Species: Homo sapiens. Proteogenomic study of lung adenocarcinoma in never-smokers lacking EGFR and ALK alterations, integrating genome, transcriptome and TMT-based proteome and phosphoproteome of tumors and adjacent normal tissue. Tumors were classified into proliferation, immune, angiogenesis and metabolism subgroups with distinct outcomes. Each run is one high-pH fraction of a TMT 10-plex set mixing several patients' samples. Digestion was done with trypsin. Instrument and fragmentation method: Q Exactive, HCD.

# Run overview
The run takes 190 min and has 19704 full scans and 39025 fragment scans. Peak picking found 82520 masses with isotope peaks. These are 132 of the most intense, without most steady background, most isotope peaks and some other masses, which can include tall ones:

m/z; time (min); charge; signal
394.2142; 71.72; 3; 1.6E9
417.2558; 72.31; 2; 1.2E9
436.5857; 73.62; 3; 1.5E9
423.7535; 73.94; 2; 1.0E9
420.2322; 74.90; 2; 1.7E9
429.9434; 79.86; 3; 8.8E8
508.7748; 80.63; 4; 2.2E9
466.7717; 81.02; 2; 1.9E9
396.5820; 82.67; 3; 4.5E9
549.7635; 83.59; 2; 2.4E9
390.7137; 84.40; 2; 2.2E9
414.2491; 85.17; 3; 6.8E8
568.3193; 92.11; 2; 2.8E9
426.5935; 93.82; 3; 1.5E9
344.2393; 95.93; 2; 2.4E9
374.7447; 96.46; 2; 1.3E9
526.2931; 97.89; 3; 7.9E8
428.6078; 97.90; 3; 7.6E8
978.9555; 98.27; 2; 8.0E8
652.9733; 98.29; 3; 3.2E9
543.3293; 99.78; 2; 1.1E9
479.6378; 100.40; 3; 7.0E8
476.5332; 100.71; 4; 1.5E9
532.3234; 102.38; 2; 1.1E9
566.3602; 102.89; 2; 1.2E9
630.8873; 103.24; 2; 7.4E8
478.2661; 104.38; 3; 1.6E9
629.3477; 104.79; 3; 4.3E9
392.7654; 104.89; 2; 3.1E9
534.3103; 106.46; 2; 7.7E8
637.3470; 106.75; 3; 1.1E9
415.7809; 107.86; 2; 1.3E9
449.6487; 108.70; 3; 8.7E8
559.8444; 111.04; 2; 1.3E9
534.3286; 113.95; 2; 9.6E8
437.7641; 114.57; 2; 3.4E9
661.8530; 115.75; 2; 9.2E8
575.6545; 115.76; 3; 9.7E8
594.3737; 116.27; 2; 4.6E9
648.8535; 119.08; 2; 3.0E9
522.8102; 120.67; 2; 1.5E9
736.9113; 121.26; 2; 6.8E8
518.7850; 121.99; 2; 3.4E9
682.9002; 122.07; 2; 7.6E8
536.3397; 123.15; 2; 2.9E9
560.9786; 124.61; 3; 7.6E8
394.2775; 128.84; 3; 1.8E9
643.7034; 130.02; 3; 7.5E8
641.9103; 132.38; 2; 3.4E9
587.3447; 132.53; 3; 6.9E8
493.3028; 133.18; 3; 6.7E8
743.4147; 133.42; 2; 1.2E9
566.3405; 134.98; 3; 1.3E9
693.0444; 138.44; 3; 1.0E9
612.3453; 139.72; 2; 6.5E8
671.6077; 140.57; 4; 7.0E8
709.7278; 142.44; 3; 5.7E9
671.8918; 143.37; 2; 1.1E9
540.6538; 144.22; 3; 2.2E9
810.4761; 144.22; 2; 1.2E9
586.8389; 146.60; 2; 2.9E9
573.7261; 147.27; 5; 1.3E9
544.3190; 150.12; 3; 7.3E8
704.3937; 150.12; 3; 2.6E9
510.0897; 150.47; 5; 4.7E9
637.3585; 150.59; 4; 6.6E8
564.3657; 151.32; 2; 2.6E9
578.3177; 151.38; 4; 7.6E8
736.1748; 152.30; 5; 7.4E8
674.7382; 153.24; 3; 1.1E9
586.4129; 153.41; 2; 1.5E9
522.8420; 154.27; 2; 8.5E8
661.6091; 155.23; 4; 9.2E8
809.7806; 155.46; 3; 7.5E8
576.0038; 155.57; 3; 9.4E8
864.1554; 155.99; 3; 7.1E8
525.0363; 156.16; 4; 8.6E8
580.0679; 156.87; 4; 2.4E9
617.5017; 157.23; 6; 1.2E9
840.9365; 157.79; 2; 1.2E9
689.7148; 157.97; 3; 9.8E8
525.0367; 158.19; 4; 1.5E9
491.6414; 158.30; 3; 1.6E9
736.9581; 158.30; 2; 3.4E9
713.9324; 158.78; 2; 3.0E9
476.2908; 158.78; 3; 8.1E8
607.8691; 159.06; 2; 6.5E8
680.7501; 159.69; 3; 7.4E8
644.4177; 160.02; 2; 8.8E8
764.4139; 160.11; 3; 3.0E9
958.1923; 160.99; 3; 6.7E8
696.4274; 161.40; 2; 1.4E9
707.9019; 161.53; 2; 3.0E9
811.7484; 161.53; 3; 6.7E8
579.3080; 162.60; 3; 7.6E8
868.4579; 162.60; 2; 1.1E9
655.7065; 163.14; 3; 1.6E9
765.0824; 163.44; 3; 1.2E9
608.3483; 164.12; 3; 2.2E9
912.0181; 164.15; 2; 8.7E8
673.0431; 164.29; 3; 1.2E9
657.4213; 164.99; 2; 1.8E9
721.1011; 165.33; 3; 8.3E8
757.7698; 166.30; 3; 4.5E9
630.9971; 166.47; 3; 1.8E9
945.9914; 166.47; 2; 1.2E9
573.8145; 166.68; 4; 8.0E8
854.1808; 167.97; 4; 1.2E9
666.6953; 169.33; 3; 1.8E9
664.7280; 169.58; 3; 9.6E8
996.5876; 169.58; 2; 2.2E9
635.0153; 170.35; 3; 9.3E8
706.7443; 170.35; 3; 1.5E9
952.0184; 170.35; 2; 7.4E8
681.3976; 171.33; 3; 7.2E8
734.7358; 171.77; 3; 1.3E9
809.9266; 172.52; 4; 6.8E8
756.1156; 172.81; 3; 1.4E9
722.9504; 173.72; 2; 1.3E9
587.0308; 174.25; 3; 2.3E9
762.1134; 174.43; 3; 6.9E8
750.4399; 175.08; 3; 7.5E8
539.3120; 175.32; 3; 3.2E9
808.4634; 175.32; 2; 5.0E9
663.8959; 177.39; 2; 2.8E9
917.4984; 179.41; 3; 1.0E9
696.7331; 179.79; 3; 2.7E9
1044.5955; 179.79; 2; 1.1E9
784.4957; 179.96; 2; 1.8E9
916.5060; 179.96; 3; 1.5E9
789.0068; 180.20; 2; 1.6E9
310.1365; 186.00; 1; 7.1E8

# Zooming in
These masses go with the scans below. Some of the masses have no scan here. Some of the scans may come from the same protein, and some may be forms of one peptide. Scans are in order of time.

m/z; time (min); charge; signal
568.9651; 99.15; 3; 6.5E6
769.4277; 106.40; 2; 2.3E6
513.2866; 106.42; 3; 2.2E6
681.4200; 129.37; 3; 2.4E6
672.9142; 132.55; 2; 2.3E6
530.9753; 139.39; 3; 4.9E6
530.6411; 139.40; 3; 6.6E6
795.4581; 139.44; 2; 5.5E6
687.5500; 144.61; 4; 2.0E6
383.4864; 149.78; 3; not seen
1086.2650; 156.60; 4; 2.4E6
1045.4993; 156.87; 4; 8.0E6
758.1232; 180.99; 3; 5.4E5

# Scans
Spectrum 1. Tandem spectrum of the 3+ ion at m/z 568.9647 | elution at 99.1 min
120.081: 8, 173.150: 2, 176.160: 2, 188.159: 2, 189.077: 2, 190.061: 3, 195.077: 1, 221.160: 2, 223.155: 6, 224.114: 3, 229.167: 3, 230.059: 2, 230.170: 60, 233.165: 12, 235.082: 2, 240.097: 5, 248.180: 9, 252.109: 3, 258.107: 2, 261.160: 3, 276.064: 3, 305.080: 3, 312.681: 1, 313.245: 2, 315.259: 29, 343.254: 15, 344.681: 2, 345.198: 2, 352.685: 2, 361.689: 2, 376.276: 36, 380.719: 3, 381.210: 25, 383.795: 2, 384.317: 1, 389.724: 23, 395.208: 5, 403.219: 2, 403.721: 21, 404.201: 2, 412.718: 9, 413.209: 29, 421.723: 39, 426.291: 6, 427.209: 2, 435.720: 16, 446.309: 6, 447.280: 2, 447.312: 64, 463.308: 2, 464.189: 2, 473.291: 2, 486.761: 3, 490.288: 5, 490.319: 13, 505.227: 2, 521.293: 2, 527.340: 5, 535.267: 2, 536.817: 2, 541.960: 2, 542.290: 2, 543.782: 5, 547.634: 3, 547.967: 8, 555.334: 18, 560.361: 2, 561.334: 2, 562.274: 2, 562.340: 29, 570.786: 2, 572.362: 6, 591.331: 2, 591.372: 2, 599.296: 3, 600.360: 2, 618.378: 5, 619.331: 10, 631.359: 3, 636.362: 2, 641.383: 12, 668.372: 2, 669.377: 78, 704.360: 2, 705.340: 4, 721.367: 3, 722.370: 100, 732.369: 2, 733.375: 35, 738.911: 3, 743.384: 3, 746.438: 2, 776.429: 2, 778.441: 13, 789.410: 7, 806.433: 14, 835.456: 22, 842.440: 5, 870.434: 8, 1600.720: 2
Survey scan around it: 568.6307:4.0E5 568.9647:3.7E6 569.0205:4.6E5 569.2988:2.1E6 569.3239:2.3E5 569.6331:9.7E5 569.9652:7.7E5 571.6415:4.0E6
Peptide: (+229.16)-IM(+15.99)ENHIC(+57.02)DAK(+229.16)
Probability: 99%
Protein: Tryptase beta-2 (TPSB2, P20231) (or a close relative)
Explained peaks: 224.11 internal NH-CO; 230.17 cleaved tag; 252.11 internal NH; 276.06 internal C(+57.02)D; 315.26 a(1); 343.25 b(1); 352.69 y(4)-H2O++; 361.69 y(4)++; 376.28 y(1); 426.29 b(2)-CH4SO; 427.21 b(5)-NH3++; 435.72 b(5)++; 447.31 y(2); 486.76 y(6)++; 490.29 b(2); 535.27 y(7)-NH3++; 543.78 y(7)++; 547.63 prec-CH4SO+++; 555.33 b(3)-CH4SO; 562.34 y(3); 591.33 a(3); 599.30 y(8)-H2O++; 619.33 b(3); 669.38 b(4)-CH4SO; 704.36 y(4)-H2O; 705.34 y(4)-NH3; 722.37 y(4); 733.38 b(4); 806.43 b(5)-CH4SO; 835.46 y(5); 842.44 a(5); 870.43 b(5)

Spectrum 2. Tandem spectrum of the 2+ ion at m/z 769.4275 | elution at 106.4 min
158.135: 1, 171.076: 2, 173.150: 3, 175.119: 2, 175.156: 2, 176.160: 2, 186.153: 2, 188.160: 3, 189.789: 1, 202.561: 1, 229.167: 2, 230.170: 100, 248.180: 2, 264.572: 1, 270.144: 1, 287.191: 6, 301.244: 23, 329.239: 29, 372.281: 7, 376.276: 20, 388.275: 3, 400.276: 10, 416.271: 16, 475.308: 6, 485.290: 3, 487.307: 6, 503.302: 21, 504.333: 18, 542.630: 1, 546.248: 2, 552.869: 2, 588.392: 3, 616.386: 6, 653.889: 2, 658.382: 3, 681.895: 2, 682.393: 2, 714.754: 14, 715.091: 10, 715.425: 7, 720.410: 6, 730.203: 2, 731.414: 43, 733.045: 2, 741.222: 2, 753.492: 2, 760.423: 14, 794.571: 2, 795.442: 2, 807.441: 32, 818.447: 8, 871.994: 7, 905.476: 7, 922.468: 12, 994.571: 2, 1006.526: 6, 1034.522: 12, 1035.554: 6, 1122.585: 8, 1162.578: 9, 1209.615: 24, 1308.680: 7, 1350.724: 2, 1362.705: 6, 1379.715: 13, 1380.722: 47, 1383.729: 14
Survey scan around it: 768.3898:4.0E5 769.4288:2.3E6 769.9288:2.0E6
Peptide: (+229.16)-VSSIDSSEQK(+229.16)
Probability: 99%
Protein: Rho GTPase-activating protein 12 (ARHGAP12, Q8IWW6)
Explained peaks: 230.17 cleaved tag; 301.24 a(1); 329.24 b(1); 376.28 y(1); 388.28 a(2); 416.27 b(2); 475.31 a(3); 485.29 b(3)-H2O; 487.31 y(2)-NH3; 503.30 b(3); 504.33 y(2); 588.39 a(4); 616.39 b(4); 720.41 y(4); 731.41 b(5); 760.42 prec-H2O++; 807.44 y(5); 818.45 b(6); 905.48 b(7); 922.47 y(6); 1006.53 a(8); 1034.52 b(8); 1035.55 y(7); 1122.59 y(8); 1162.58 b(9); 1209.62 y(9)

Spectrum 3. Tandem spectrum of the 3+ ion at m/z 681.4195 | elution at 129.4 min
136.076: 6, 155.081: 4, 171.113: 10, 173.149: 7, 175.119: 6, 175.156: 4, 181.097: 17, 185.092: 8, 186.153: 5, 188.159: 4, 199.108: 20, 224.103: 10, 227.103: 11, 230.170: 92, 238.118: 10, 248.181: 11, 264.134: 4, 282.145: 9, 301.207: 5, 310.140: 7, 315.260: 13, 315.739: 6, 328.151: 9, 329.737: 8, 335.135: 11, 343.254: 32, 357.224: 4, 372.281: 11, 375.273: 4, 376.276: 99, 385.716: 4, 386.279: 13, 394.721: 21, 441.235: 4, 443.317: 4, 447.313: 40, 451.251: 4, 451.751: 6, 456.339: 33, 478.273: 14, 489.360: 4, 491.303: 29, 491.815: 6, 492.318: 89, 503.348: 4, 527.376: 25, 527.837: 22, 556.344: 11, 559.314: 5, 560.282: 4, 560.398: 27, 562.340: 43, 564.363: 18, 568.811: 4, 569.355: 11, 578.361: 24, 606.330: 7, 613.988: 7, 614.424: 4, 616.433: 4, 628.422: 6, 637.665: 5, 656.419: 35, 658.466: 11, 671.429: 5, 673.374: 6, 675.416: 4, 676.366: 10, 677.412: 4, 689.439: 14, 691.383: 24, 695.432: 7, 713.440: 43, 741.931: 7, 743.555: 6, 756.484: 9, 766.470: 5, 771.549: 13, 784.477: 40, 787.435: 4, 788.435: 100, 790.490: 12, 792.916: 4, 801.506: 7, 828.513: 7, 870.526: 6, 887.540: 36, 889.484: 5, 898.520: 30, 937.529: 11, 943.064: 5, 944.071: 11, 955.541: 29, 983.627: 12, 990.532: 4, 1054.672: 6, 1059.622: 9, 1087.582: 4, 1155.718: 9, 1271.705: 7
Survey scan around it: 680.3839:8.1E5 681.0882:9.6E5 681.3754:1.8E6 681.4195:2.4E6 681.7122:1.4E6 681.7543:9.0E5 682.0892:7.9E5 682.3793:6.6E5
Peptide: (+229.16)-AK(+229.16)LPDATPTELAK(+229.16)
Probability: 99%
Protein: Vitamin D-binding protein (GC, P02774)
Explained peaks: 230.17 cleaved tag; 301.21 b(1); 310.14 internal PTE-H2O; 328.15 internal PTE; 329.74 b(2)++; 376.28 y(1); 386.28 b(3)++; 441.24 internal PTEL; 447.31 y(2); 492.32 b(5)++; 527.84 b(6)++; 560.40 y(3); 569.36 b(7)-H2O++; 578.36 b(7)++; 658.47 b(2); 671.43 y(4)-H2O; 675.42 prec-H2O+++; 677.41 b(9)++; 689.44 y(4); 741.93 b(10)++; 743.56 a(3); 771.55 b(3); 790.49 y(5); 887.54 y(6); 983.63 b(5); 1054.67 b(6); 1059.62 y(8); 1155.72 b(7); 1271.71 y(10)

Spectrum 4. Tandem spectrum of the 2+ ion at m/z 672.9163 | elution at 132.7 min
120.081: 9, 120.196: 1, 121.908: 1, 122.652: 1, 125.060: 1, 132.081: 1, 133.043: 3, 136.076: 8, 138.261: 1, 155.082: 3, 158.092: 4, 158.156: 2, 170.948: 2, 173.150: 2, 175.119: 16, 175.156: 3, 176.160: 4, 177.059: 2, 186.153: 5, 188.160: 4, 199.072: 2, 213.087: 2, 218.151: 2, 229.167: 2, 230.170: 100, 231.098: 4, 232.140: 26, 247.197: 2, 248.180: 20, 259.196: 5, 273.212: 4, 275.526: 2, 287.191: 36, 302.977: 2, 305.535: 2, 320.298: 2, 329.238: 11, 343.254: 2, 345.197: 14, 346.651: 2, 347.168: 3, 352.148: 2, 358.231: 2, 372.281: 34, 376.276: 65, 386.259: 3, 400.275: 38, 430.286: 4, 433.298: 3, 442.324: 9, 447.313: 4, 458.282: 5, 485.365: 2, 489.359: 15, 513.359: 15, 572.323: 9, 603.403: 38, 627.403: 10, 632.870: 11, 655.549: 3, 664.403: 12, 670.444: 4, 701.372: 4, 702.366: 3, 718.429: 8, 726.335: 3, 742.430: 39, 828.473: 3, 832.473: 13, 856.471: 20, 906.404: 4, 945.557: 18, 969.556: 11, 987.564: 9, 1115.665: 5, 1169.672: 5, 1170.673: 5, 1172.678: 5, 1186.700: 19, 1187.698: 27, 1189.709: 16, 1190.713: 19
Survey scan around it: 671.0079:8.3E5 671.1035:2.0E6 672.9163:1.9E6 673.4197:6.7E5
Peptide: (+229.16)-GILNDNIK(+229.16)
Probability: 99%
Protein: Lysine-specific demethylase RSBN1L (RSBN1L, Q6PCB5)
Explained peaks: 230.17 cleaved tag; 259.20 a(1); 287.19 b(1); 372.28 a(2); 376.28 y(1); 400.28 b(2); 485.37 a(3); 489.36 y(2); 513.36 b(3); 603.40 y(3); 627.40 b(4); 664.40 prec-NH3++; 718.43 y(4); 742.43 b(5); 828.47 a(6); 832.47 y(5); 856.47 b(6); 945.56 y(6); 969.56 b(7)

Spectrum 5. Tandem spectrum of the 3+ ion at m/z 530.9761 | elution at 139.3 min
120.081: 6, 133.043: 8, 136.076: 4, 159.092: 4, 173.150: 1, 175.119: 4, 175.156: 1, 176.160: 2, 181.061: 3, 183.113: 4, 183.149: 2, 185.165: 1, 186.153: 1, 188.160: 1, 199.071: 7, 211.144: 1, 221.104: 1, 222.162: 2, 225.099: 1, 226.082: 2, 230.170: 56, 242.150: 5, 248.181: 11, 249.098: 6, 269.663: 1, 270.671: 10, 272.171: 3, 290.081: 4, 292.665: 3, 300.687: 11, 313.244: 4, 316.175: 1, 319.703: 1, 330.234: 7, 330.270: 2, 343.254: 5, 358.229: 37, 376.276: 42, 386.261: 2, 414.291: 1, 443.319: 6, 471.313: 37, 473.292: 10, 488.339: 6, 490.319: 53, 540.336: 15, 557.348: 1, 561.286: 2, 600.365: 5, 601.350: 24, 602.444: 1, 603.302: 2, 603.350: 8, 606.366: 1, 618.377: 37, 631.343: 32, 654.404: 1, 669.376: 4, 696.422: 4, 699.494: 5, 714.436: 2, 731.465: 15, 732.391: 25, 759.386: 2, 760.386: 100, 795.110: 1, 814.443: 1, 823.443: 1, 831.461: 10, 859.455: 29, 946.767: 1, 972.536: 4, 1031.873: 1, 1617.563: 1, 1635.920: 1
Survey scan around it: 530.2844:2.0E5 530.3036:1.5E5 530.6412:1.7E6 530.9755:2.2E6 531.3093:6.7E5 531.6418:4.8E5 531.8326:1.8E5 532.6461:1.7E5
Peptide: (+229.16)-QLC(+57.02)EVLQNK(+229.16) selected as M+1
Probability: 99%
Protein: Protein mono-ADP-ribosyltransferase PARP9 (PARP9, Q8IXQ6)
Explained peaks: 133.04 immonium C(cam); 230.17 cleaved tag; 242.15 internal LQ; 290.08 internal C(+57.02)E; 330.23 a(1); 358.23 b(1); 376.28 y(1); 443.32 a(2); 471.31 b(2); 473.29 y(2)-NH3; 490.32 y(2); 600.37 y(3)-H2O; 601.35 y(3)-NH3; 603.35 a(3); 618.38 y(3); 631.34 b(3); 714.44 y(4)-NH3; 731.47 y(4); 732.39 a(4); 760.39 b(4); 831.46 a(5); 859.46 b(5); 972.54 b(6)

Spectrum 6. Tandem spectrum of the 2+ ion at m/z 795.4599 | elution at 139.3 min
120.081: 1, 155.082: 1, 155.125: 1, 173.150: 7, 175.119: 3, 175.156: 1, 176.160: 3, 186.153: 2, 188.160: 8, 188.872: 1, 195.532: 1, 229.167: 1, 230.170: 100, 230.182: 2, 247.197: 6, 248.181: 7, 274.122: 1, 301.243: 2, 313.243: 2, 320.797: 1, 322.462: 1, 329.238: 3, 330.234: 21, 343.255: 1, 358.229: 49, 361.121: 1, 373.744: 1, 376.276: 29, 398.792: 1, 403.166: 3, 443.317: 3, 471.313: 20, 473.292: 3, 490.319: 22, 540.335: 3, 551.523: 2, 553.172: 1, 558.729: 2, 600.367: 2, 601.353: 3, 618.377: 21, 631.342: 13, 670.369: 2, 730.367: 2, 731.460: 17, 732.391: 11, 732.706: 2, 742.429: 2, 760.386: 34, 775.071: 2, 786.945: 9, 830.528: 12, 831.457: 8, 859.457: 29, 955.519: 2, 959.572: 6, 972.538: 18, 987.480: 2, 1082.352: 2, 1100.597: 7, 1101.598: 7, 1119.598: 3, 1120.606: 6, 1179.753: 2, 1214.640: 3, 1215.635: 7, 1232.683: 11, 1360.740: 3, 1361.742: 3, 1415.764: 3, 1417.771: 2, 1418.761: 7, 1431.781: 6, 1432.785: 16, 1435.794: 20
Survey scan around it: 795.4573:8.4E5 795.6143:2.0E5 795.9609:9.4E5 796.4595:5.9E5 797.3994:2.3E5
Peptide: (+229.16)-QLC(+57.02)EVLQNK(+229.16)
Probability: 99%
Protein: Protein mono-ADP-ribosyltransferase PARP9 (PARP9, Q8IXQ6)
Explained peaks: 230.17 cleaved tag; 274.12 internal LC(+57.02); 330.23 a(1); 358.23 b(1); 376.28 y(1); 403.17 internal LC(+57.02)E; 443.32 a(2); 471.31 b(2); 473.29 y(2)-NH3; 490.32 y(2); 600.37 y(3)-H2O; 601.35 y(3)-NH3; 618.38 y(3); 631.34 b(3); 731.46 y(4); 732.39 a(4); 760.39 b(4); 786.95 prec-NH3++; 830.53 y(5); 831.46 a(5); 859.46 b(5); 955.52 b(6)-NH3; 959.57 y(6); 972.54 b(6); 1100.60 b(7); 1101.60 y(7)-H2O; 1119.60 y(7); 1214.64 b(8); 1232.68 y(8)

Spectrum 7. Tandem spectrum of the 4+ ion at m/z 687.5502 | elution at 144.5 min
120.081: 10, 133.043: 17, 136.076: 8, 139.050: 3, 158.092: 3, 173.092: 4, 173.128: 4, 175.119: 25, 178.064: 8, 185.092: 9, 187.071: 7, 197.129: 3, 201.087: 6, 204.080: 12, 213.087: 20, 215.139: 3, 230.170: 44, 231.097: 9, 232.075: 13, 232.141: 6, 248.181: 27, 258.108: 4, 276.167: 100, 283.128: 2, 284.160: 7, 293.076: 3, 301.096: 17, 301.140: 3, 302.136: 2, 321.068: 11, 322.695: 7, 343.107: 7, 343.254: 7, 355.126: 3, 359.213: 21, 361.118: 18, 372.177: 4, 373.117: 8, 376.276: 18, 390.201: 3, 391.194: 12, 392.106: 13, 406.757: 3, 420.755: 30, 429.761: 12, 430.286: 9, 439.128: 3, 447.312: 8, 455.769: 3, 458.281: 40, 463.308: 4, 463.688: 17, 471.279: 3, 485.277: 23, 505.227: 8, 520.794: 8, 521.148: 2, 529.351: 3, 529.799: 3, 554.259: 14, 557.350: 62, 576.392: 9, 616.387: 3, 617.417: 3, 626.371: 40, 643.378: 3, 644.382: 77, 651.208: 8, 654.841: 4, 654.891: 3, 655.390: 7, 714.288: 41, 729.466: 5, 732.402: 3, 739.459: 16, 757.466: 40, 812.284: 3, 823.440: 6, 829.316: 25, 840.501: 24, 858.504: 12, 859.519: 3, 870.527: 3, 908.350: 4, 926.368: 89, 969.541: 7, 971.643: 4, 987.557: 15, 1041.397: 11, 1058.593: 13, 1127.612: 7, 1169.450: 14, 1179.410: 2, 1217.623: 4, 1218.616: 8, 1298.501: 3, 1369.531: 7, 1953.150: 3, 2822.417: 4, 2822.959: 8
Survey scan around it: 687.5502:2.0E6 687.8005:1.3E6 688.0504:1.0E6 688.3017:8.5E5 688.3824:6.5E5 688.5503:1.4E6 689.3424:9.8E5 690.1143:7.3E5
Peptide: (+229.16)-EVVSLTEAC(+57.02)C(+57.02)AEGADPDC(+57.02)YDTR
Probability: 99%
Protein: Vitamin D-binding protein (GC, P02774)
Explained peaks: 133.04 immonium C(cam); 136.08 immonium Y; 158.09 y(1)-NH3; 173.09 internal EA-CO; 175.12 y(1); 185.09 internal DP-CO; 187.07 internal EG; 197.13 internal LT-H2O; 201.09 internal EA; 204.08 internal AC(+57.02)-CO; 213.09 internal DP; 215.14 internal LT; 230.17 cleaved tag; 231.10 internal TE; 232.08 internal AC(+57.02); 258.11 internal AEG; 276.17 y(2); 293.08 internal C(+57.02)C(+57.02)-CO; 302.14 internal TEA; 321.07 internal C(+57.02)C(+57.02); 343.11 internal EAC(+57.02)-H2O; 359.21 b(1); 361.12 internal EAC(+57.02); 373.12 internal PDC(+57.02); 391.19 y(3); 392.11 internal AC(+57.02)C(+57.02); 430.29 a(2); 439.13 internal DC(+57.02)Y; 458.28 b(2); 463.69 y(7)++; 521.15 internal EAC(+57.02)C(+57.02); 529.35 a(3); 554.26 y(4); 557.35 b(3); 616.39 a(4); 626.37 b(4)-H2O; 644.38 b(4); 651.21 internal PDC(+57.02)YD; 714.29 y(5); 729.47 a(5); 739.46 b(5)-H2O; 757.47 b(5); 812.28 y(6)-NH3; 829.32 y(6); 840.50 b(6)-H2O; 908.35 y(7)-H2O; 926.37 y(7); 969.54 b(7)-H2O; 987.56 b(7); 1041.40 y(8); 1058.59 b(8); 1169.45 y(10); 1218.62 b(9); 1298.50 y(11); 1369.53 y(12)

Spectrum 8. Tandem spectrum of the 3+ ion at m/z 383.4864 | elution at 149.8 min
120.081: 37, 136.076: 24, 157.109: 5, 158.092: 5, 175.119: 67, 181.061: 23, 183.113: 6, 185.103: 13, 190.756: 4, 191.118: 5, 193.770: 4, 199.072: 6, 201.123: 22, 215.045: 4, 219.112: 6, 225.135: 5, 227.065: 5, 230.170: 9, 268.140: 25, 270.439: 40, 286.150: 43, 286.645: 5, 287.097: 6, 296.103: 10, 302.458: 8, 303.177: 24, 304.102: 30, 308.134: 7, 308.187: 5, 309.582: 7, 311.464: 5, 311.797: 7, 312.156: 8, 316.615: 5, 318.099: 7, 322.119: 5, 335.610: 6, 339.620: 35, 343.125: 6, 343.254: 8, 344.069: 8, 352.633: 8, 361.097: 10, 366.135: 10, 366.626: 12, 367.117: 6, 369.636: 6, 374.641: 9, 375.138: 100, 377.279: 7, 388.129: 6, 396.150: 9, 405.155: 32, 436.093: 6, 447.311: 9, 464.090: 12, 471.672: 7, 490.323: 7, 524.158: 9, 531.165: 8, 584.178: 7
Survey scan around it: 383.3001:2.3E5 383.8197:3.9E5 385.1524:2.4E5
Peptide: unknown

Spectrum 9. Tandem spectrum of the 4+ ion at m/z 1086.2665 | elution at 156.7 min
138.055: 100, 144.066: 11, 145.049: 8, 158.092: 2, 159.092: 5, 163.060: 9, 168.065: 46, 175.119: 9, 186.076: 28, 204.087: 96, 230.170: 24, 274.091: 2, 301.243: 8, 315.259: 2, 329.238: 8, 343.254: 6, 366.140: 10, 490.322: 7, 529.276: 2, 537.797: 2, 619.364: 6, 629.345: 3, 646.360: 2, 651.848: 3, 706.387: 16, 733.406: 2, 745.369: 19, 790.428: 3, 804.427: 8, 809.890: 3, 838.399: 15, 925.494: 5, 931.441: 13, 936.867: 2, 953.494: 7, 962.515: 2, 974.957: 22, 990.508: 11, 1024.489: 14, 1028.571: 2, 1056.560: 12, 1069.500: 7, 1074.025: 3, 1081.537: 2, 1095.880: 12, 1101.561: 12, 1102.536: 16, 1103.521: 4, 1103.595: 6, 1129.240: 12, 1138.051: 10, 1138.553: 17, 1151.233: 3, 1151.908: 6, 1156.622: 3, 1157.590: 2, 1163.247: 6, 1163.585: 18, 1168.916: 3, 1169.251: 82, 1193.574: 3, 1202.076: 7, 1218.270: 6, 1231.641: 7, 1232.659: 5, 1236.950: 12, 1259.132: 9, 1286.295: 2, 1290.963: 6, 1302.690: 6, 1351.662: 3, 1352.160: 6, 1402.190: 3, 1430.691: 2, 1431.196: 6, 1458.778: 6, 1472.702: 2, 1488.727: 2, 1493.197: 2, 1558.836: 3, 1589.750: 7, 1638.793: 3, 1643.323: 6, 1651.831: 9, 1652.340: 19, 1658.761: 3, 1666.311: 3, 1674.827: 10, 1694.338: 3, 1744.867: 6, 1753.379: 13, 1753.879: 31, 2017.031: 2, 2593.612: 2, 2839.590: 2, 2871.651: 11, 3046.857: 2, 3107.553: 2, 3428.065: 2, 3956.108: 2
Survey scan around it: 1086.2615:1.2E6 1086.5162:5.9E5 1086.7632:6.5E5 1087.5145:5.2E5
Peptide: (+229.16)-VNGTWLQAGVVSWGEGC(+57.02)AQPNRPGIYTR with an N-glycan of about 1038 Da, composition not settled, taking the precursor as the M+1 isotope peak
Probability: 90%
Protein: Tryptase beta-2 (TPSB2, P20231) (or a close relative)
Explained peaks: 138.06 HexNAc fragment oxonium; 144.07 HexNAc fragment oxonium; 158.09 y(1)-NH3; 159.09 immonium W; 168.07 HexNAc-2H2O oxonium; 175.12 y(1); 186.08 HexNAc-H2O oxonium; 204.09 HexNAc oxonium; 230.17 cleaved tag; 301.24 a(1); 329.24 b(1); 366.14 HexHexNAc oxonium; 529.28 internal TWLQ; 706.39 y(6); 745.37 y(13)++; 809.89 y(14)++; 838.40 y(15)++; 931.44 y(16)++; 974.96 y(17)++; 1024.49 y(18)++; 1028.57 b(7); 1056.56 y(9)-NH3; 1074.03 y(19)++; 1101.56 Y0+++; 1102.54 y(20)++; 1138.05 y(21)++; 1138.55 y(21)++ iso1; 1156.62 b(9); 1169.25 Y1+++; 1193.57 y(22)-NH3++; 1202.08 y(22)++; 1236.95 Y2+++; 1290.96 Y3+++; 1351.66 y(24)++; 1352.16 y(24)++ iso1; 1402.19 y(25)++; 1430.69 y(26)++; 1431.20 y(26)++ iso1; 1472.70 y(13)-NH3; 1651.83 Y0++; 1652.34 Y0++ iso1; 1658.76 y(15)-NH3; 1753.38 Y1++; 1753.88 Y1++ iso1

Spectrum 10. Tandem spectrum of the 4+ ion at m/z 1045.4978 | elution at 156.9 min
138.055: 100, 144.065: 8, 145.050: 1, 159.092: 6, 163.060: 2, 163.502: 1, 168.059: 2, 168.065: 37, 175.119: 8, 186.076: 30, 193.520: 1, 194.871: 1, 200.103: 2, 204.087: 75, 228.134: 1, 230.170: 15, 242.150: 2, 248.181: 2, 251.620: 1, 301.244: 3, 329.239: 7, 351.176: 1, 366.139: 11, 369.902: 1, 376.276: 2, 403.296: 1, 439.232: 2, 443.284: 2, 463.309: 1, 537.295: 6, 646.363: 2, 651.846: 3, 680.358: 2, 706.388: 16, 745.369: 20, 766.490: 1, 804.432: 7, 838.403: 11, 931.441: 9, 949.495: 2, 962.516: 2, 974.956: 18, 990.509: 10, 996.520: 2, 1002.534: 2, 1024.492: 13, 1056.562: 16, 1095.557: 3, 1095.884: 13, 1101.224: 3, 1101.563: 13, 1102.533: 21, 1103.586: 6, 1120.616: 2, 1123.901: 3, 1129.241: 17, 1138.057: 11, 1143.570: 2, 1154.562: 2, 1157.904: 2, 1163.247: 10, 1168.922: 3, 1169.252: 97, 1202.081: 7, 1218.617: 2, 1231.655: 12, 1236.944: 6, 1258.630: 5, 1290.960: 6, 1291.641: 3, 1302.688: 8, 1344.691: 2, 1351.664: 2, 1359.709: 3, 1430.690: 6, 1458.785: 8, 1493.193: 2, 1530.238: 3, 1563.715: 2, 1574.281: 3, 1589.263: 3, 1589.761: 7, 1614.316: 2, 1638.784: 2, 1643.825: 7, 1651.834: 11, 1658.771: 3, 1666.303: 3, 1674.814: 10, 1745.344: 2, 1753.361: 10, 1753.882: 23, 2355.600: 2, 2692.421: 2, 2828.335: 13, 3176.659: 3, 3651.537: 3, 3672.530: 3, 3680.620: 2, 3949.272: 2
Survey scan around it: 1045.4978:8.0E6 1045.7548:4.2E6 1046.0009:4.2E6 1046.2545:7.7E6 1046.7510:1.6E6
Peptide: (+229.16)-VNGTWLQAGVVSWGEGC(+57.02)AQPNRPGIYTR with an N-glycan of about 876 Da, composition not settled
Probability: 90%
Protein: Tryptase beta-2 (TPSB2, P20231) (or a close relative)
Explained peaks: 138.06 HexNAc fragment oxonium; 144.07 HexNAc fragment oxonium; 159.09 immonium W; 168.07 HexNAc-2H2O oxonium; 175.12 y(1); 186.08 HexNAc-H2O oxonium; 200.10 internal QA; 204.09 HexNAc oxonium; 228.13 internal AGV; 230.17 cleaved tag; 242.15 internal LQ; 301.24 a(1); 329.24 b(1); 366.14 HexHexNAc oxonium; 439.23 y(3); 443.28 b(2); 537.30 y(9)++; 706.39 y(6); 745.37 y(13)++; 838.40 y(15)++; 931.44 y(16)++; 974.96 y(17)++; 1024.49 y(18)++; 1056.56 y(9)-NH3; 1101.56 Y0+++; 1102.53 y(20)++; 1138.06 y(21)++; 1169.25 Y1+++; 1202.08 y(22)++; 1236.94 Y2+++; 1258.63 y(23)++; 1290.96 Y3+++; 1351.66 y(24)++; 1430.69 y(26)++; 1651.83 Y0++; 1658.77 y(15)-NH3; 1753.36 Y1++

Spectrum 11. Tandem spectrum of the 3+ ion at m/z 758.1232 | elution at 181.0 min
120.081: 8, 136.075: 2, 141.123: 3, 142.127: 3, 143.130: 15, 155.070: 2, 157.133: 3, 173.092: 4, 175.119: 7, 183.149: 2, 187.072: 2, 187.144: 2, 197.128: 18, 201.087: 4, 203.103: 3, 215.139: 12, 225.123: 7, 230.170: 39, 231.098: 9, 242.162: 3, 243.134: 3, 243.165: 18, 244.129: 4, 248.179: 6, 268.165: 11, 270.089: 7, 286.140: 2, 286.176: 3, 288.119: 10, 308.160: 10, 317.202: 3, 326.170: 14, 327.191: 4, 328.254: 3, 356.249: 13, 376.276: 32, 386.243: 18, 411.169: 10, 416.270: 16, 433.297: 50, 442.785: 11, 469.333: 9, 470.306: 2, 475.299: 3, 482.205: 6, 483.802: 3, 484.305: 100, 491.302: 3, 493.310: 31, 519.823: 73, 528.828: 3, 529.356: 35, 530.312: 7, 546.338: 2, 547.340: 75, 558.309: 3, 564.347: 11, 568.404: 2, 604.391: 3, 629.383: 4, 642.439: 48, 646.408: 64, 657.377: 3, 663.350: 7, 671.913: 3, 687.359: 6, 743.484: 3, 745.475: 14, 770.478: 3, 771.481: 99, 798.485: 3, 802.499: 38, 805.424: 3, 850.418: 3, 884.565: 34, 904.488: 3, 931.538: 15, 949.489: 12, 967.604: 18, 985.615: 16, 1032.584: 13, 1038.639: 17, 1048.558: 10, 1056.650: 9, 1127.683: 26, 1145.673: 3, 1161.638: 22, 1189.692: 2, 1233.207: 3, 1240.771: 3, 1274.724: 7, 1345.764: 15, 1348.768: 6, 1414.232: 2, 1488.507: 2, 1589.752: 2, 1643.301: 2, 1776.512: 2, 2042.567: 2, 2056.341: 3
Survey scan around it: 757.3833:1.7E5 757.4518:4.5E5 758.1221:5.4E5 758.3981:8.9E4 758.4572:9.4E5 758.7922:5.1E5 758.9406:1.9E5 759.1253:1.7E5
Peptide: (+229.16)-SVLLELTAALTEGVVNGK(+229.16)
Probability: 99%
Protein: GTPase Era, mitochondrial (ERAL1, O75616)
Explained peaks: 173.09 internal TA; 187.07 internal EG; 187.14 internal LT-CO; 197.13 internal LT-H2O; 203.10 internal TE-CO; 215.14 internal LT; 225.12 internal LE-H2O; 230.17 cleaved tag; 231.10 internal TE; 243.13 internal LE; 244.13 internal TAA; 268.17 internal LTA-H2O; 286.14 internal EGV; 286.18 internal LTA; 288.12 internal TEG; 317.20 b(1); 376.28 y(1); 416.27 b(2); 433.30 y(2); 529.36 b(3); 530.31 y(3)-NH3; 547.34 y(3); 629.38 y(4)-NH3; 642.44 b(4); 646.41 y(4); 743.48 a(5); 745.48 y(5); 771.48 b(5); 802.50 y(6); 884.57 b(6); 931.54 y(7); 967.60 b(7)-H2O; 985.62 b(7); 1032.58 y(8); 1038.64 b(8)-H2O; 1056.65 b(8); 1127.68 b(9); 1145.67 y(9); 1240.77 b(10)

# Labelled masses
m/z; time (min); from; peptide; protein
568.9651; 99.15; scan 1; (+229.16)-IM(+15.99)ENHIC(+57.02)DAK(+229.16); TPSB2 (or a close relative)
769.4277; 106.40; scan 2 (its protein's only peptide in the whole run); (+229.16)-VSSIDSSEQK(+229.16); ARHGAP12 (rests on one peptide)
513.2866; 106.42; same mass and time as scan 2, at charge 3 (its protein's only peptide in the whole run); (+229.16)-VSSIDSSEQK(+229.16); ARHGAP12 (rests on one peptide)
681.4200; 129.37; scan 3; (+229.16)-AK(+229.16)LPDATPTELAK(+229.16); GC
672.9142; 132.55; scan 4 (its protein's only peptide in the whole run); (+229.16)-GILNDNIK(+229.16); RSBN1L (rests on one peptide)
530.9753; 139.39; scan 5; (+229.16)-QLC(+57.02)EVLQNK(+229.16) selected as M+1; PARP9
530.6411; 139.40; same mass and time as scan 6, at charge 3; (+229.16)-QLC(+57.02)EVLQNK(+229.16); PARP9
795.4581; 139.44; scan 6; (+229.16)-QLC(+57.02)EVLQNK(+229.16); PARP9
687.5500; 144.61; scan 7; (+229.16)-EVVSLTEAC(+57.02)C(+57.02)AEGADPDC(+57.02)YDTR; GC
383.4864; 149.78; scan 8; unknown; -
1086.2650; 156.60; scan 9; (+229.16)-VNGTWLQAGVVSWGEGC(+57.02)AQPNRPGIYTR, glycosylated (about 1038 Da of glycan, composition uncertain), taking the precursor as the M+1 isotope peak; TPSB2 (or a close relative)
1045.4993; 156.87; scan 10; (+229.16)-VNGTWLQAGVVSWGEGC(+57.02)AQPNRPGIYTR carrying about 876 Da of N-glycan of unsettled composition; TPSB2 (or a close relative)
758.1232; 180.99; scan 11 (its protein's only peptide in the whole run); (+229.16)-SVLLELTAALTEGVVNGK(+229.16); ERAL1 (rests on one peptide)

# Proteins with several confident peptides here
- Scans 1, 9 and 10: 2 peptides of Tryptase beta-2 (TPSB2, P20231). These scans cover residues 182-191 and 232-259 of its 275 residues. Each could also come from a close relative.
- Scans 3 and 7: 2 peptides of Vitamin D-binding protein (GC, P02774). These scans cover residues 66-87 and 428-440 of its 474 residues.